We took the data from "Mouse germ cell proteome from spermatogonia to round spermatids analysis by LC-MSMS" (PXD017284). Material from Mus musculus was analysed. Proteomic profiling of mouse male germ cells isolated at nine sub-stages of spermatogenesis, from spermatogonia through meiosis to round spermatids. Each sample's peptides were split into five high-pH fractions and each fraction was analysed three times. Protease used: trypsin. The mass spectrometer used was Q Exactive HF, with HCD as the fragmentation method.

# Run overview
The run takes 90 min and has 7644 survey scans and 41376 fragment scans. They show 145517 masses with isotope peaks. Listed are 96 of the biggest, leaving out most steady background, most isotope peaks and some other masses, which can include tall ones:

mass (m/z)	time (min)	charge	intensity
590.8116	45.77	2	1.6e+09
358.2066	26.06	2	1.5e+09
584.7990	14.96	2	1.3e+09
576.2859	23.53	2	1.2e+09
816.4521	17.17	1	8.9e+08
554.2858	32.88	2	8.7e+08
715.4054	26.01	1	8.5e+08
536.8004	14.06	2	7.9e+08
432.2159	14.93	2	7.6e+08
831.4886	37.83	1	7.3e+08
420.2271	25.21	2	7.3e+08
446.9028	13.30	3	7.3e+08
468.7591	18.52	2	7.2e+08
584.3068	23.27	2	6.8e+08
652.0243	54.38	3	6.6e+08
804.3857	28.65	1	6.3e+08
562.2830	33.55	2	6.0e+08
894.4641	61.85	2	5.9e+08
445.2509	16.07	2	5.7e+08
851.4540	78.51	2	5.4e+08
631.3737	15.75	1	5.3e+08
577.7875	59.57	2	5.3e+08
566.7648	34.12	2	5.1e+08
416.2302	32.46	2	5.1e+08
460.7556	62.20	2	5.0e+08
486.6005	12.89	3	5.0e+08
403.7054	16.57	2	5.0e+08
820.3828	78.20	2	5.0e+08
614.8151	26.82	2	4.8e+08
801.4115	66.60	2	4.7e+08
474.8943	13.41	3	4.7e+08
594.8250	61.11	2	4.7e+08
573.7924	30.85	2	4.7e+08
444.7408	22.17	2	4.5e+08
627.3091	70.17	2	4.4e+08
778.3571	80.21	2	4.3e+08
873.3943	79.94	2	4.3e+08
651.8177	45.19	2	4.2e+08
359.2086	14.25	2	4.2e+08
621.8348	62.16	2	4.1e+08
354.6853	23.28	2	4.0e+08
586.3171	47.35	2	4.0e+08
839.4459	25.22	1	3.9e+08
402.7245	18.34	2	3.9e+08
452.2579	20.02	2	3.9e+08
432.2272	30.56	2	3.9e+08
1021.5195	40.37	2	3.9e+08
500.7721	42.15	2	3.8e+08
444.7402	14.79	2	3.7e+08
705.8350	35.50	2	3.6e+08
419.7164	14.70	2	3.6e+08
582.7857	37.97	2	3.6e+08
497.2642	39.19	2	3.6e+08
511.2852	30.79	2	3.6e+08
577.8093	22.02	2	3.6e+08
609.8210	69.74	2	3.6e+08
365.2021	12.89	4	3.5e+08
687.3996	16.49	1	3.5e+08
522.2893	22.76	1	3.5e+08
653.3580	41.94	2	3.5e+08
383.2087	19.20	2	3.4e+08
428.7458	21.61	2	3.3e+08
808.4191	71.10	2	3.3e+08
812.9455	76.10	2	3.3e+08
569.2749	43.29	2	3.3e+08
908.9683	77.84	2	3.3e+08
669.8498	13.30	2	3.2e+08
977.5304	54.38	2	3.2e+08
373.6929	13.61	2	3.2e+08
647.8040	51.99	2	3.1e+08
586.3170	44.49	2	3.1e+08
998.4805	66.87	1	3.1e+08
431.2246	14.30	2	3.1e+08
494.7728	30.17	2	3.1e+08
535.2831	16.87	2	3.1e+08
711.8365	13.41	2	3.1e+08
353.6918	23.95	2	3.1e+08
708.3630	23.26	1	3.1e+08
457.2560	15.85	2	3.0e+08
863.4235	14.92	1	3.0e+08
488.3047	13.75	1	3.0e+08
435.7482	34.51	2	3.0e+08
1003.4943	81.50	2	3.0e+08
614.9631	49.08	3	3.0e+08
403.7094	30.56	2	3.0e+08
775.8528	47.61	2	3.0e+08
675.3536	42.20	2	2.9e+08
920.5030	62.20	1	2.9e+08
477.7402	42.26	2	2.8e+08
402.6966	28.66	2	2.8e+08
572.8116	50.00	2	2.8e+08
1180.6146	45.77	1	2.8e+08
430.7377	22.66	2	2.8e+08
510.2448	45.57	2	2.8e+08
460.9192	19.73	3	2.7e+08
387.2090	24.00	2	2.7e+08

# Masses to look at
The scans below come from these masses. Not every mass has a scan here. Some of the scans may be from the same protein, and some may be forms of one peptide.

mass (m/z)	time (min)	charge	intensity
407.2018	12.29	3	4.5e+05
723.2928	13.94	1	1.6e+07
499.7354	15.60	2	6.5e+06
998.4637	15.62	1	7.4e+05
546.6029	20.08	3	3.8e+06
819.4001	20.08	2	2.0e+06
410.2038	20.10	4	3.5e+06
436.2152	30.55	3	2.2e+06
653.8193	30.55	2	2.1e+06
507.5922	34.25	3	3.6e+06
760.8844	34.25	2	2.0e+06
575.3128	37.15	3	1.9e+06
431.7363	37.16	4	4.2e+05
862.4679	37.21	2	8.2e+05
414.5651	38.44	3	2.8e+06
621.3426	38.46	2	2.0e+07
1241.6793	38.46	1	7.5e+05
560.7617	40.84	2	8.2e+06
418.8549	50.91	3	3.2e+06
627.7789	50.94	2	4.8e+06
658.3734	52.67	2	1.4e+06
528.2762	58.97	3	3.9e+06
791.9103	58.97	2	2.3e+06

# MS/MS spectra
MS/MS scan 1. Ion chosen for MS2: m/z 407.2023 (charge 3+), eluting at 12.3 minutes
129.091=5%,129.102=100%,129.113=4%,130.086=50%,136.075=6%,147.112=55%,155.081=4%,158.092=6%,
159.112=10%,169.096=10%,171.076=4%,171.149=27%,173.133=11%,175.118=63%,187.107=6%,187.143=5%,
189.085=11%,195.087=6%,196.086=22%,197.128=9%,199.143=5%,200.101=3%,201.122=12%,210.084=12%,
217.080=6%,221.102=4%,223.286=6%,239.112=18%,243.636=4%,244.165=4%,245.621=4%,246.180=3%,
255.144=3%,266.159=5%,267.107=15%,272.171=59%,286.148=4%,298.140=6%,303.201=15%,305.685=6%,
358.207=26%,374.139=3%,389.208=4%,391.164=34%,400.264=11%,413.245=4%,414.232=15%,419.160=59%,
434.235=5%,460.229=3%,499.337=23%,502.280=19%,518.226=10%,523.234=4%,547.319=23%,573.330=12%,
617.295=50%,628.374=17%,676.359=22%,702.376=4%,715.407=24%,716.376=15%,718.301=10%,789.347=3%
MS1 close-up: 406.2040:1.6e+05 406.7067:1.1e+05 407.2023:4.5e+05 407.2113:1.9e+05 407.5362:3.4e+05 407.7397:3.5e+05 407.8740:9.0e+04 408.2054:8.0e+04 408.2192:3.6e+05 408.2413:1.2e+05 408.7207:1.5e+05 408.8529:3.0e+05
Peak labels: 147.112 is y1 +K, 246.180 is y2 +V, 303.201 is y3 +G, 573.330 is y6 +AAQ, 702.376 is y7 +E, 266.159 is b2 +HK, 419.160 is b3 +E[Cation:Al], 210.084 is b3++, 518.226 is b4 +V, 718.301 is b6 +EA, 789.347 is b7 +A, 129.102 is y1-H2O, 130.086 is y1-NH3, 414.232 is y4-NH3, 391.164 is a3
Suggested sequence: HKEVEAAQGVK + an aluminium ion in place of three protons (+23.958 Da) (site open) (prob. 90%)

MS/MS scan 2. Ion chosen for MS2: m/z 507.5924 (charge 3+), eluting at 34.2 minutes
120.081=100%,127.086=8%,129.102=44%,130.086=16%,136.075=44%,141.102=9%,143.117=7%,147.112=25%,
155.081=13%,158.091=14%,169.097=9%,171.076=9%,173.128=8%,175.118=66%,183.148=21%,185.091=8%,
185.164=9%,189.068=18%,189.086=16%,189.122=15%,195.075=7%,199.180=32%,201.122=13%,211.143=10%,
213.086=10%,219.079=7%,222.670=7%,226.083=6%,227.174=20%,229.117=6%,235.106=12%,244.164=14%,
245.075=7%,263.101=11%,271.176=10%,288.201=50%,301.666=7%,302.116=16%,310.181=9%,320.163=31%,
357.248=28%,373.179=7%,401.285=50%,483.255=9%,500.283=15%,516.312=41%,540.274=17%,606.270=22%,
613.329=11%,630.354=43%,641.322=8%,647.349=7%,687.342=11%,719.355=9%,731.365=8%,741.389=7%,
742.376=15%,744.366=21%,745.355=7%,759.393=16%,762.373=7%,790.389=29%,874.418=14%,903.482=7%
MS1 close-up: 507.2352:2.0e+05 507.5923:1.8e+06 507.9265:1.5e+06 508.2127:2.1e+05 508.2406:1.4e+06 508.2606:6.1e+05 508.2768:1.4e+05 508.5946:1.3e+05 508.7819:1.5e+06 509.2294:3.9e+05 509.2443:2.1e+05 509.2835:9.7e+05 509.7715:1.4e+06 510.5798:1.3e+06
Peak labels: 175.118 is y1 +R, 288.201 is y2 +L, 401.285 is y3 +I, 516.312 is y4 +D, 630.354 is y5 +N, 759.393 is y6 +E, 874.418 is y7 +D, 129.102 is b2++ +KK, 500.283 is b4 +QD, 647.349 is b5 +F, 762.373 is b6 +D, 158.091 is y1-NH3, 271.176 is y2-NH3, 613.329 is y5-NH3, 741.389 is y6-H2O, 742.376 is y6-NH3, 483.255 is b4-NH3, 744.366 is b6-H2O, 745.355 is b6-NH3, 373.179 is b6-NH3++, 199.180 is IL-CO internal, 201.122 is DI-CO internal, 227.174 is IL internal, 229.117 is DI internal, 235.106 is DF-CO internal, 245.075 is DE internal, 263.101 is DF internal, 120.081 is imm(F)
Suggested sequence: KKQDFDENDILR (prob. 99%)

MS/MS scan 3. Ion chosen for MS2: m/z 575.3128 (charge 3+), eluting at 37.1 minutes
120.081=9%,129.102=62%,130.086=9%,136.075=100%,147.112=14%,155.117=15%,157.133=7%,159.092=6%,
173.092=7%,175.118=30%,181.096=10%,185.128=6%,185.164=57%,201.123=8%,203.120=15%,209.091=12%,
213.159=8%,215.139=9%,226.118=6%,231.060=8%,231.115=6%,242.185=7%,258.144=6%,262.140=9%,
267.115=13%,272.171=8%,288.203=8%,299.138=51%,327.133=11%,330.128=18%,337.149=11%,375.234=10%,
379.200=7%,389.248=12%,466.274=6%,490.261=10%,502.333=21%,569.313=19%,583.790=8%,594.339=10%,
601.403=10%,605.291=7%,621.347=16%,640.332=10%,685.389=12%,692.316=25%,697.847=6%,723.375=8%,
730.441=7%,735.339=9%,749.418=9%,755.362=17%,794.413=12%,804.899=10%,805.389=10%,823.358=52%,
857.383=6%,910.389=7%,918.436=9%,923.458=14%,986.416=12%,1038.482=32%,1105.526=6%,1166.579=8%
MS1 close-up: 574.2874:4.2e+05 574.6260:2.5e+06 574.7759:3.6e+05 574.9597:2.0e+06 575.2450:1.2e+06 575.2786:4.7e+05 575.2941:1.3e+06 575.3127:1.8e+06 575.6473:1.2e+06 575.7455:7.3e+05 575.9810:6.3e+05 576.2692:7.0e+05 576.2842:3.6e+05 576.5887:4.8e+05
Peak labels: 175.118 is y1 +R, 288.203 is y2 +L, 389.248 is y3 +T, 502.333 is y4 +L, 601.403 is y5 +V, 730.441 is y6 +E, 621.347 is y10++, 685.389 is y11++ +K, 749.418 is y12++ +Q, 209.091 is b2-H2O, 337.149 is b3-H2O, 1105.526 is b9-H2O, 569.313 is p-H2O+++
Suggested sequence: EPQKRPEEEVLTLR (prob. 99%)

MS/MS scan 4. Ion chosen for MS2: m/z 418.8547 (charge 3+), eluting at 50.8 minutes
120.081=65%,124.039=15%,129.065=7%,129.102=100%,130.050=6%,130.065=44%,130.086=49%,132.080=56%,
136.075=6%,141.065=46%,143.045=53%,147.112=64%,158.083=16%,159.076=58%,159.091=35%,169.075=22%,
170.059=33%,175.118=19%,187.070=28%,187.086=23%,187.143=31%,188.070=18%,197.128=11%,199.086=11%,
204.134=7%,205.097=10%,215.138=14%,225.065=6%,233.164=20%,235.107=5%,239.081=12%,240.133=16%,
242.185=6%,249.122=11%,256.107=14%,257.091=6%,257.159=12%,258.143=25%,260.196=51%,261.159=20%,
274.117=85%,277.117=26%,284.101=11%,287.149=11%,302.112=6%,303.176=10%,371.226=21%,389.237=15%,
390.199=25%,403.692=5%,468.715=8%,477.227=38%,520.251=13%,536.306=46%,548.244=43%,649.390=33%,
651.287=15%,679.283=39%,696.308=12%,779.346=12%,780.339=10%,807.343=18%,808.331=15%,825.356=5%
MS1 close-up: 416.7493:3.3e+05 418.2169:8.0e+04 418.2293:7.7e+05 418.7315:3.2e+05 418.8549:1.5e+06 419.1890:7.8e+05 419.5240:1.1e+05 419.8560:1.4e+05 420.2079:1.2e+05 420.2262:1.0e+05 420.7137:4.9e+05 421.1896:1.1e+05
Peak labels: 147.112 is y1 +K, 403.692 is y6++, 477.227 is y7++ +F, 302.112 is b2 +DW, 129.102 is y1-H2O, 130.086 is y1-NH3, 257.159 is y2-H2O, 258.143 is y2-NH3, 468.715 is y7-NH3++, 284.101 is b2-H2O, 274.117 is a2, 548.244 is FRDE internal, 120.081 is imm(F), 159.091 is imm(W)
Suggested sequence: DWFRDEMQK (prob. 90%)

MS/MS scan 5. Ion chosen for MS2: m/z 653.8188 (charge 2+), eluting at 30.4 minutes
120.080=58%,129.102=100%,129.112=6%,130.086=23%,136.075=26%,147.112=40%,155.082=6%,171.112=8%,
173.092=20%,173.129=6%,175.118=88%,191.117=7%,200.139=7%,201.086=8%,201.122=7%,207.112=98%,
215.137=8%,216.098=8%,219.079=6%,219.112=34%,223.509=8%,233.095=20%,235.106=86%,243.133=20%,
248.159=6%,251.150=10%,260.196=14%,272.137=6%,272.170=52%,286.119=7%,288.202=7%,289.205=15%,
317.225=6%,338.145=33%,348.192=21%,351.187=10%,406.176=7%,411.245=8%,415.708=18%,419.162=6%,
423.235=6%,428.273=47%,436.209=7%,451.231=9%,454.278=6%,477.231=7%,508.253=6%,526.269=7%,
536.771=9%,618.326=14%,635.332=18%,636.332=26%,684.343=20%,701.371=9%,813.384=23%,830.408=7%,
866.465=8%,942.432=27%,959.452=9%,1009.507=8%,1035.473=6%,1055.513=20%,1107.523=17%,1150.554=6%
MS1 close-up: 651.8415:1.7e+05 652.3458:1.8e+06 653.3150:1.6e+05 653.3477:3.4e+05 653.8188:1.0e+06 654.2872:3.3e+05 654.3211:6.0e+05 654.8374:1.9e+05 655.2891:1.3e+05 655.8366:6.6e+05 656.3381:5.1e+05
Peak labels: 175.118 is y1 +R, 272.170 is y2 +P, 428.273 is y3 +R, 701.371 is y6 +GTD, 351.187 is y6++, 830.408 is y7 +E, 415.708 is y7++, 959.452 is y8 +E, 536.771 is y9++ +L, 235.106 is b2 +SF, 348.192 is b3 +L, 477.231 is b4 +E, 1035.473 is b9, 411.245 is y3-NH3, 526.269 is y4-NH3, 684.343 is y6-NH3, 813.384 is y7-NH3, 942.432 is y8-NH3, 1055.513 is y9-NH3, 207.112 is a2, 215.137 is LE-CO internal, 243.133 is LE internal, 120.080 is imm(F), 129.112 is imm(R)
Suggested sequence: SFLEEGTDRPR (prob. 99%)

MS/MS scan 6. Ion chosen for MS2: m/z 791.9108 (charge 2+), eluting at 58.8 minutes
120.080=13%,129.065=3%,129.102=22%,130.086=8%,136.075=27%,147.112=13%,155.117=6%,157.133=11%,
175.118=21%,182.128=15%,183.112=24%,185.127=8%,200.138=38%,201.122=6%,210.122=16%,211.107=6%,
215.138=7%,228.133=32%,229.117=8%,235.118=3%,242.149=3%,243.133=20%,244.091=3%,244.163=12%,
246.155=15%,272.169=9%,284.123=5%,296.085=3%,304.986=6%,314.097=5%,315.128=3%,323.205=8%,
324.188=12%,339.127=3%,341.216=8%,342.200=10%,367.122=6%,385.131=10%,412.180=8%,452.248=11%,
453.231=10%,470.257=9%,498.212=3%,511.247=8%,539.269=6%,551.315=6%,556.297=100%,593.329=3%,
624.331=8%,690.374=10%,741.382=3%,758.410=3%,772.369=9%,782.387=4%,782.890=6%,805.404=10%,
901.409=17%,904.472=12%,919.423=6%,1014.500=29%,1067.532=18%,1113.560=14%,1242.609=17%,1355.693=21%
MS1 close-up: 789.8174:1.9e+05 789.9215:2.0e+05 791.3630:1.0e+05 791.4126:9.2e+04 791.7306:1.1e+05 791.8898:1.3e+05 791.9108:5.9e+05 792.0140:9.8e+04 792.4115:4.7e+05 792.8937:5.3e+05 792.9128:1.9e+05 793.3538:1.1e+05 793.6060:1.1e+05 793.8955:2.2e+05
Peak labels: 175.118 is y1 +R, 556.297 is y4 +PHF, 772.369 is y6 +TD, 901.409 is y7 +E, 1014.500 is y8 +L, 1113.560 is y9 +V, 1242.609 is y10 +E, 1355.693 is y11 +I, 228.133 is b2 +QV, 341.216 is b3 +I, 470.257 is b4 +E, 539.269 is y4-NH3, 210.122 is b2-H2O, 211.107 is b2-NH3, 323.205 is b3-H2O, 324.188 is b3-NH3, 452.248 is b4-H2O, 453.231 is b4-NH3, 551.315 is b5-H2O, 200.138 is a2, 201.122 is EV-CO internal, 215.138 is IE-CO internal, 229.117 is EV internal, 235.118 is PH internal, 243.133 is IE internal, 342.200 is VIE internal, 120.080 is imm(F)
Suggested sequence: QVIEVLETDPHFR (prob. 99%)

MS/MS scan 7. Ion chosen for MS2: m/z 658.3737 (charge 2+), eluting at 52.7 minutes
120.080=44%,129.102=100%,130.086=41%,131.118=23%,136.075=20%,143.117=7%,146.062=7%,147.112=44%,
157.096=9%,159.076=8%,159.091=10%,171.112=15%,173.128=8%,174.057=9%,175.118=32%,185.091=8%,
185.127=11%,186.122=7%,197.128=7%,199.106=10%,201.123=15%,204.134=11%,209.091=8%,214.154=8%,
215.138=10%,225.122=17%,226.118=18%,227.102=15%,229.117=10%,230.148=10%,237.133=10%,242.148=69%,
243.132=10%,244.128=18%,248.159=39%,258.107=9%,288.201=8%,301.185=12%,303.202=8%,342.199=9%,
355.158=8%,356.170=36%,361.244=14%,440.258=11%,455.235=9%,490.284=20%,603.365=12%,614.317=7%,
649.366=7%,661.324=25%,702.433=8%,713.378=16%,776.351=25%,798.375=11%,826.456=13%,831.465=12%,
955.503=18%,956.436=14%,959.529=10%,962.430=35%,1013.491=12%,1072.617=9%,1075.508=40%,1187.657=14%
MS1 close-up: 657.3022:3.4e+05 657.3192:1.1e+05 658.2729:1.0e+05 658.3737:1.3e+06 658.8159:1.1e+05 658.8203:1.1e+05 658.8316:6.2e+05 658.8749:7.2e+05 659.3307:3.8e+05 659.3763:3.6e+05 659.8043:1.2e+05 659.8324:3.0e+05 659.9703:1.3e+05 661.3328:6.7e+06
Peak labels: 147.112 is y1 +K, 248.159 is y2 +T, 361.244 is y3 +L, 490.284 is y4 +E, 603.365 is y5 +I, 702.433 is y6 +V, 831.465 is y7 +E, 959.529 is y8 +Q, 1072.617 is y9 +L, 1187.657 is y10 +D, 244.128 is b2 +KD, 614.317 is b5 +LQE, 713.378 is b6 +V, 826.456 is b7 +I, 955.503 is b8 +E, 129.102 is y1-H2O, 130.086 is y1-NH3, 230.148 is y2-H2O, 226.118 is b2-H2O, 227.102 is b2-NH3, 649.366 is p-H2O++, 342.199 is EVI internal
Suggested sequence: KDLQEVIELTK (prob. 99%)
Likely co-fragmented peptide: LQIWDTAGQER (2+), giving 175.118 is y1, 242.148 is b2, 661.324 is y6, 776.351 is y7, 962.430 is y8, 1013.491 is b9, 1075.508 is y9

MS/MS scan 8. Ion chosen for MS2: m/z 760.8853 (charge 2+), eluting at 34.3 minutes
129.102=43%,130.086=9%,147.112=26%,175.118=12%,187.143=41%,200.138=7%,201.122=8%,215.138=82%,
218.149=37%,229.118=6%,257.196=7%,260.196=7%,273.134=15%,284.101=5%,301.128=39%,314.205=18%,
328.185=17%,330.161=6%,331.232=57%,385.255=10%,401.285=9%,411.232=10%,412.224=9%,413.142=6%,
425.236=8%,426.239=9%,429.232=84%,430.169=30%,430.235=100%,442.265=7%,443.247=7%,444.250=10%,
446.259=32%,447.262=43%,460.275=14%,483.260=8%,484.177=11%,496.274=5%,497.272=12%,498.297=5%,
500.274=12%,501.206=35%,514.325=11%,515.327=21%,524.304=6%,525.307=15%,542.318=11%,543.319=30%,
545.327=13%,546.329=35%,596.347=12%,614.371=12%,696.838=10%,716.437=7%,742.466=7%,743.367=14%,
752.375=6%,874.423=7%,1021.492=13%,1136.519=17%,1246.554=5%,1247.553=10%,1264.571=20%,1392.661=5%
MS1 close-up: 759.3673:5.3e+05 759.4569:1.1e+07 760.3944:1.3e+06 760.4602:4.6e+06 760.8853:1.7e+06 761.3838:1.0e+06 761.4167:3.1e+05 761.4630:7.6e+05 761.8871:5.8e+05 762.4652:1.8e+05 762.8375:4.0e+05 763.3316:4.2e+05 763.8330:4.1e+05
Same neutral mass as scan 2, in a different charge state and at about the same time. Shared peaks include that scan's y1, y3 and y7.
Peak labels: 175.118 is y1 +R, 401.285 is y3 +IL, 874.423 is y7, 1021.492 is y8 +F, 1136.519 is y9 +D, 1264.571 is y10 +Q, 1392.661 is y11 +K, 696.838 is y11++, 257.196 is b2 +KK, 385.255 is b3 +Q, 498.297 is y4-H2O, 1246.554 is y10-H2O, 1247.553 is y10-NH3, 752.375 is p-NH3++
Suggested sequence: KKQDFDENDILR (prob. 85%)

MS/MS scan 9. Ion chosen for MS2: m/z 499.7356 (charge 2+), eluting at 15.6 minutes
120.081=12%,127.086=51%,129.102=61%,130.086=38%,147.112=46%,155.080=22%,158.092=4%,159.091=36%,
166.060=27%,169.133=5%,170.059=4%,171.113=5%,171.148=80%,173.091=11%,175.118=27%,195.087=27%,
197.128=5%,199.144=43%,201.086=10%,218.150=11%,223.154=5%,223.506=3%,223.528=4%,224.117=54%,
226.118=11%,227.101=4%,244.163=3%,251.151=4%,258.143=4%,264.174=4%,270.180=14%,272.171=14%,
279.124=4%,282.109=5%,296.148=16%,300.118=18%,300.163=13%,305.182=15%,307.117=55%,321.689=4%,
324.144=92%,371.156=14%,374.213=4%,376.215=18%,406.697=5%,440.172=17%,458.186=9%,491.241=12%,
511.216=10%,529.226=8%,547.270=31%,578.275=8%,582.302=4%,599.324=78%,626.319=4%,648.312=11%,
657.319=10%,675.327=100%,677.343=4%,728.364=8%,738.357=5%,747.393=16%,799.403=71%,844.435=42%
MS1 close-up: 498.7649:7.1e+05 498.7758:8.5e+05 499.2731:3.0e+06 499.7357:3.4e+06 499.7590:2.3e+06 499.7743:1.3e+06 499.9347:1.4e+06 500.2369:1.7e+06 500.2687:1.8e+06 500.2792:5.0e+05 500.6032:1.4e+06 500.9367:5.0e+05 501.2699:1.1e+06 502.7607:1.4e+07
Peak labels: 147.112 is y1 +K, 218.150 is y2 +A, 305.182 is y3 +S, 376.215 is y4 +A, 491.241 is y5 +D, 578.275 is y6 +S, 675.327 is y7 +P, 406.697 is y8++ +H, 324.144 is b2 +WH, 129.102 is y1-H2O, 130.086 is y1-NH3, 657.319 is y7-H2O, 296.148 is a2, 282.109 is PSD-H2O internal, 300.118 is PSD internal, 371.156 is PSDA internal, 458.186 is PSDAS internal, 529.226 is PSDASA internal, 159.091 is imm(W)
Suggested sequence: WHPSDASAK (prob. 99%)
Likely co-fragmented peptide: VVAEPQAQR (2+), giving 175.118 is y1, 199.144 is b2, 270.180 is b3, 374.213 is y3, 599.324 is y5, 728.364 is y6, 799.403 is y7

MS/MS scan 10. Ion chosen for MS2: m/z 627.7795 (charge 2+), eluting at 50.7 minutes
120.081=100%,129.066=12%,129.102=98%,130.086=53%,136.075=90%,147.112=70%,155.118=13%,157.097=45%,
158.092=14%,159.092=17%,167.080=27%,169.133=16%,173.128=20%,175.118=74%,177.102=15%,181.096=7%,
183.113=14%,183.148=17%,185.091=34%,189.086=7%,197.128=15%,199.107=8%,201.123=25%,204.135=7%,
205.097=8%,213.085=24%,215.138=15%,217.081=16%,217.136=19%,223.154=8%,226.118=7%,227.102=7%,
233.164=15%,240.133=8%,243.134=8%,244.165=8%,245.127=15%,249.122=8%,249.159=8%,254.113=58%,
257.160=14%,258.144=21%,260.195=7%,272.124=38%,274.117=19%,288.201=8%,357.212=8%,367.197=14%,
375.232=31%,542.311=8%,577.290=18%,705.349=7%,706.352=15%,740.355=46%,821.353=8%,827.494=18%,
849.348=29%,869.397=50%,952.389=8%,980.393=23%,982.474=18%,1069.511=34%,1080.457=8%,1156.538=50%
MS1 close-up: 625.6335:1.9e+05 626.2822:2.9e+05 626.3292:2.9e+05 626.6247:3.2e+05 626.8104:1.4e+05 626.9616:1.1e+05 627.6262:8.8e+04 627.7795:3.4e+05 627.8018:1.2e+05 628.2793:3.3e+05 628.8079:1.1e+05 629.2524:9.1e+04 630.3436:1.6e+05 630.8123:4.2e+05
Peak labels: 147.112 is y1 +K, 849.348 is b6, 980.393 is b7 +M, 129.102 is y1-H2O, 130.086 is y1-NH3, 257.160 is y2-H2O, 258.144 is y2-NH3, 274.117 is a2, 821.353 is a6, 120.081 is imm(F), 159.092 is imm(W)
Suggested sequence: DWFRDEMQK (prob. 90%)

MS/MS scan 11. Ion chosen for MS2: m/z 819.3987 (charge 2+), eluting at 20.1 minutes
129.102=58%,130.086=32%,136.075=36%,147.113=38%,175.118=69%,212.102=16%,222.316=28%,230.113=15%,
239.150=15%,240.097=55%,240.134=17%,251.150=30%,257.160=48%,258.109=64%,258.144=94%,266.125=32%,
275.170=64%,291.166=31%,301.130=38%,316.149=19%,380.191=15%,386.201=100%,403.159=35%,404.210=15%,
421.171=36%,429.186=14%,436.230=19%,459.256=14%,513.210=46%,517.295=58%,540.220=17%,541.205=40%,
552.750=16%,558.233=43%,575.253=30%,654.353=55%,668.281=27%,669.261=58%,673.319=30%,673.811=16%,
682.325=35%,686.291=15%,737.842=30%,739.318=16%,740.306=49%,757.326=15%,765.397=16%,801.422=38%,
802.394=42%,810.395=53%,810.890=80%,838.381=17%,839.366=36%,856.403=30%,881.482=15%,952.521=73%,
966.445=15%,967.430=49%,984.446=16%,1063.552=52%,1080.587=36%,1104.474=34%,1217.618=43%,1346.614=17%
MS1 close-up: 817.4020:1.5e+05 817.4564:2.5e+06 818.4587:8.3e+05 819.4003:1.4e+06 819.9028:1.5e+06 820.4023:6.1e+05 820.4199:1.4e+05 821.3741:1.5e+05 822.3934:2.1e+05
Peak labels: 147.113 is y1 +K, 275.170 is y2 +Q, 404.210 is y3 +E, 517.295 is y4 +L, 654.353 is y5 +H, 881.482 is y7 +VQ, 952.521 is y8 +A, 1080.587 is y9 +Q, 1217.618 is y10 +H, 258.109 is b2 +QE, 421.171 is b3 +Y, 558.233 is b4 +H, 686.291 is b5 +Q, 757.326 is b6 +A, 856.403 is b7 +V, 984.446 is b8 +Q, 682.325 is b11++ +HLE, 129.102 is y1-H2O, 130.086 is y1-NH3, 257.160 is y2-H2O, 258.144 is y2-NH3, 386.201 is y3-H2O, 765.397 is y6-NH3, 1063.552 is y9-NH3, 240.097 is b2-H2O, 403.159 is b3-H2O, 540.220 is b4-H2O, 541.205 is b4-NH3, 668.281 is b5-H2O, 669.261 is b5-NH3, 739.318 is b6-H2O, 740.306 is b6-NH3, 838.381 is b7-H2O, 839.366 is b7-NH3, 966.445 is b8-H2O, 967.430 is b8-NH3, 1104.474 is b9-NH3, 552.750 is b9-NH3++, 1346.614 is b11-NH3, 673.319 is b11-H2O++, 673.811 is b11-NH3++, 737.842 is b12-NH3++, 230.113 is a2, 810.395 is p-H2O++, 810.890 is p-NH3++, 251.150 is HL internal, 266.125 is HQ internal, 301.130 is YH internal, 380.191 is HLE internal, 429.186 is YHQ internal, 436.230 is HQAV internal, 136.075 is imm(Y)
Suggested sequence: QEYHQAVQHLEQK (prob. 99%)

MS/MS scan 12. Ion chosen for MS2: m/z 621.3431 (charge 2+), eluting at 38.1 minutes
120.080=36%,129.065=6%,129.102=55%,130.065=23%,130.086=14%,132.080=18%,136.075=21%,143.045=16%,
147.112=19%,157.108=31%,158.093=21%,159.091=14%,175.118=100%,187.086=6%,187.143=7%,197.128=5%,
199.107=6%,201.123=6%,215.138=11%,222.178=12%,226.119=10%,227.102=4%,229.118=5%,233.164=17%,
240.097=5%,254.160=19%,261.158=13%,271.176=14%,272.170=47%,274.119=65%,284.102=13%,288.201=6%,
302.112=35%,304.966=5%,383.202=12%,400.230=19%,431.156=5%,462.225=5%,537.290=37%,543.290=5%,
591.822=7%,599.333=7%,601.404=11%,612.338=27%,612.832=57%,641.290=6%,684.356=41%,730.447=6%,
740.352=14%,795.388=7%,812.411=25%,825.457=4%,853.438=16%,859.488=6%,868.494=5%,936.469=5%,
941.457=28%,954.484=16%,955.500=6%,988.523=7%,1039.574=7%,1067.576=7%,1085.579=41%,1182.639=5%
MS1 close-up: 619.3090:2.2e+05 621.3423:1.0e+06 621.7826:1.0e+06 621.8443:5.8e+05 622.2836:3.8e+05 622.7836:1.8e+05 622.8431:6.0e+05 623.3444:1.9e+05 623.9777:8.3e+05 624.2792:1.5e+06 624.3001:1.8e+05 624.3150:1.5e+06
Relative to scan 3, the neutral mass is about 482.24 Da lighter. Shared peaks include scan 3's y1, y2, y5 and y6.
Peak labels: 175.118 is y1 +R, 288.201 is y2 +L, 601.404 is y5 +VLT, 730.447 is y6 +E, 859.488 is y7 +E, 988.523 is y8 +E, 1085.579 is y9 +P, 543.290 is y9++, 254.160 is b2 +RP, 383.202 is b3 +E, 641.290 is b5 +EE, 740.352 is b6 +V, 853.438 is b7 +L, 954.484 is b8 +T, 1067.576 is b9 +L, 157.108 is y1-H2O, 158.093 is y1-NH3, 271.176 is y2-NH3, 936.469 is b8-H2O, 1039.574 is a9, 612.338 is p-H2O++, 612.832 is p-NH3++
Suggested sequence: RPEEEVLTLR (prob. 99%)
Likely co-fragmented peptide: DWEQFHQPR (2+), giving 272.170 is y2, 302.112 is b2, 400.230 is y3, 431.156 is b3, 537.290 is y4, 684.356 is y5, 812.411 is y6, 941.457 is y7

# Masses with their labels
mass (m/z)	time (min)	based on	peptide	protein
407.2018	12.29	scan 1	HKEVEAAQGVK + an aluminium ion in place of three protons (+23.958 Da) (site open)	Eif5b
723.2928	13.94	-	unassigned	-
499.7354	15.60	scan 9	WHPSDASAK	Tfip11
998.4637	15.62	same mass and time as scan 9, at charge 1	WHPSDASAK	Tfip11
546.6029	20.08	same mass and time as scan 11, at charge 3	QEYHQAVQHLEQK	Nucb2
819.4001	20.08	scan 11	QEYHQAVQHLEQK	Nucb2
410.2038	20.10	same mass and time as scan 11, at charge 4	QEYHQAVQHLEQK	Nucb2
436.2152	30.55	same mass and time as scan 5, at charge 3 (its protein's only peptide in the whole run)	SFLEEGTDRPR	Trmo (rests on one peptide)
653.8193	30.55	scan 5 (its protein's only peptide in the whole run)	SFLEEGTDRPR	Trmo (rests on one peptide)
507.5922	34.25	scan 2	KKQDFDENDILR	Eif5b
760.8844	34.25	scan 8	KKQDFDENDILR	Eif5b
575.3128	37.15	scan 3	EPQKRPEEEVLTLR	Eif5b
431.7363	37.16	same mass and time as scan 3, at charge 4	EPQKRPEEEVLTLR	Eif5b
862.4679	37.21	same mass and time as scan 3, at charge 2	EPQKRPEEEVLTLR	Eif5b
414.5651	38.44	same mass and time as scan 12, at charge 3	RPEEEVLTLR	Eif5b
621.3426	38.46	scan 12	RPEEEVLTLR	Eif5b
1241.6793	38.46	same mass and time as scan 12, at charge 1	RPEEEVLTLR	Eif5b
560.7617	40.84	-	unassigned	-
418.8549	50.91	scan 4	DWFRDEMQK	Eif5b
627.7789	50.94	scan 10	DWFRDEMQK	Eif5b
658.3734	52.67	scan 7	KDLQEVIELTK	Smndc1
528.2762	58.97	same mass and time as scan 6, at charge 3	QVIEVLETDPHFR	Nucb2
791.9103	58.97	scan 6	QVIEVLETDPHFR	Nucb2

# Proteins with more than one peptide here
- Scans 1, 2, 3, 4, 8, 10 and 12: 5 peptides of Eukaryotic translation initiation factor 5B (Eif5b, Q05D44). These scans cover residues 49-60, 272-285, 918-928 and 1192-1200 of its 1216 residues.
- Scans 6 and 11: 2 peptides of Nucleobindin-2 (Nucb2, P81117). These scans cover residues 60-72 and 387-399 of its 420 residues.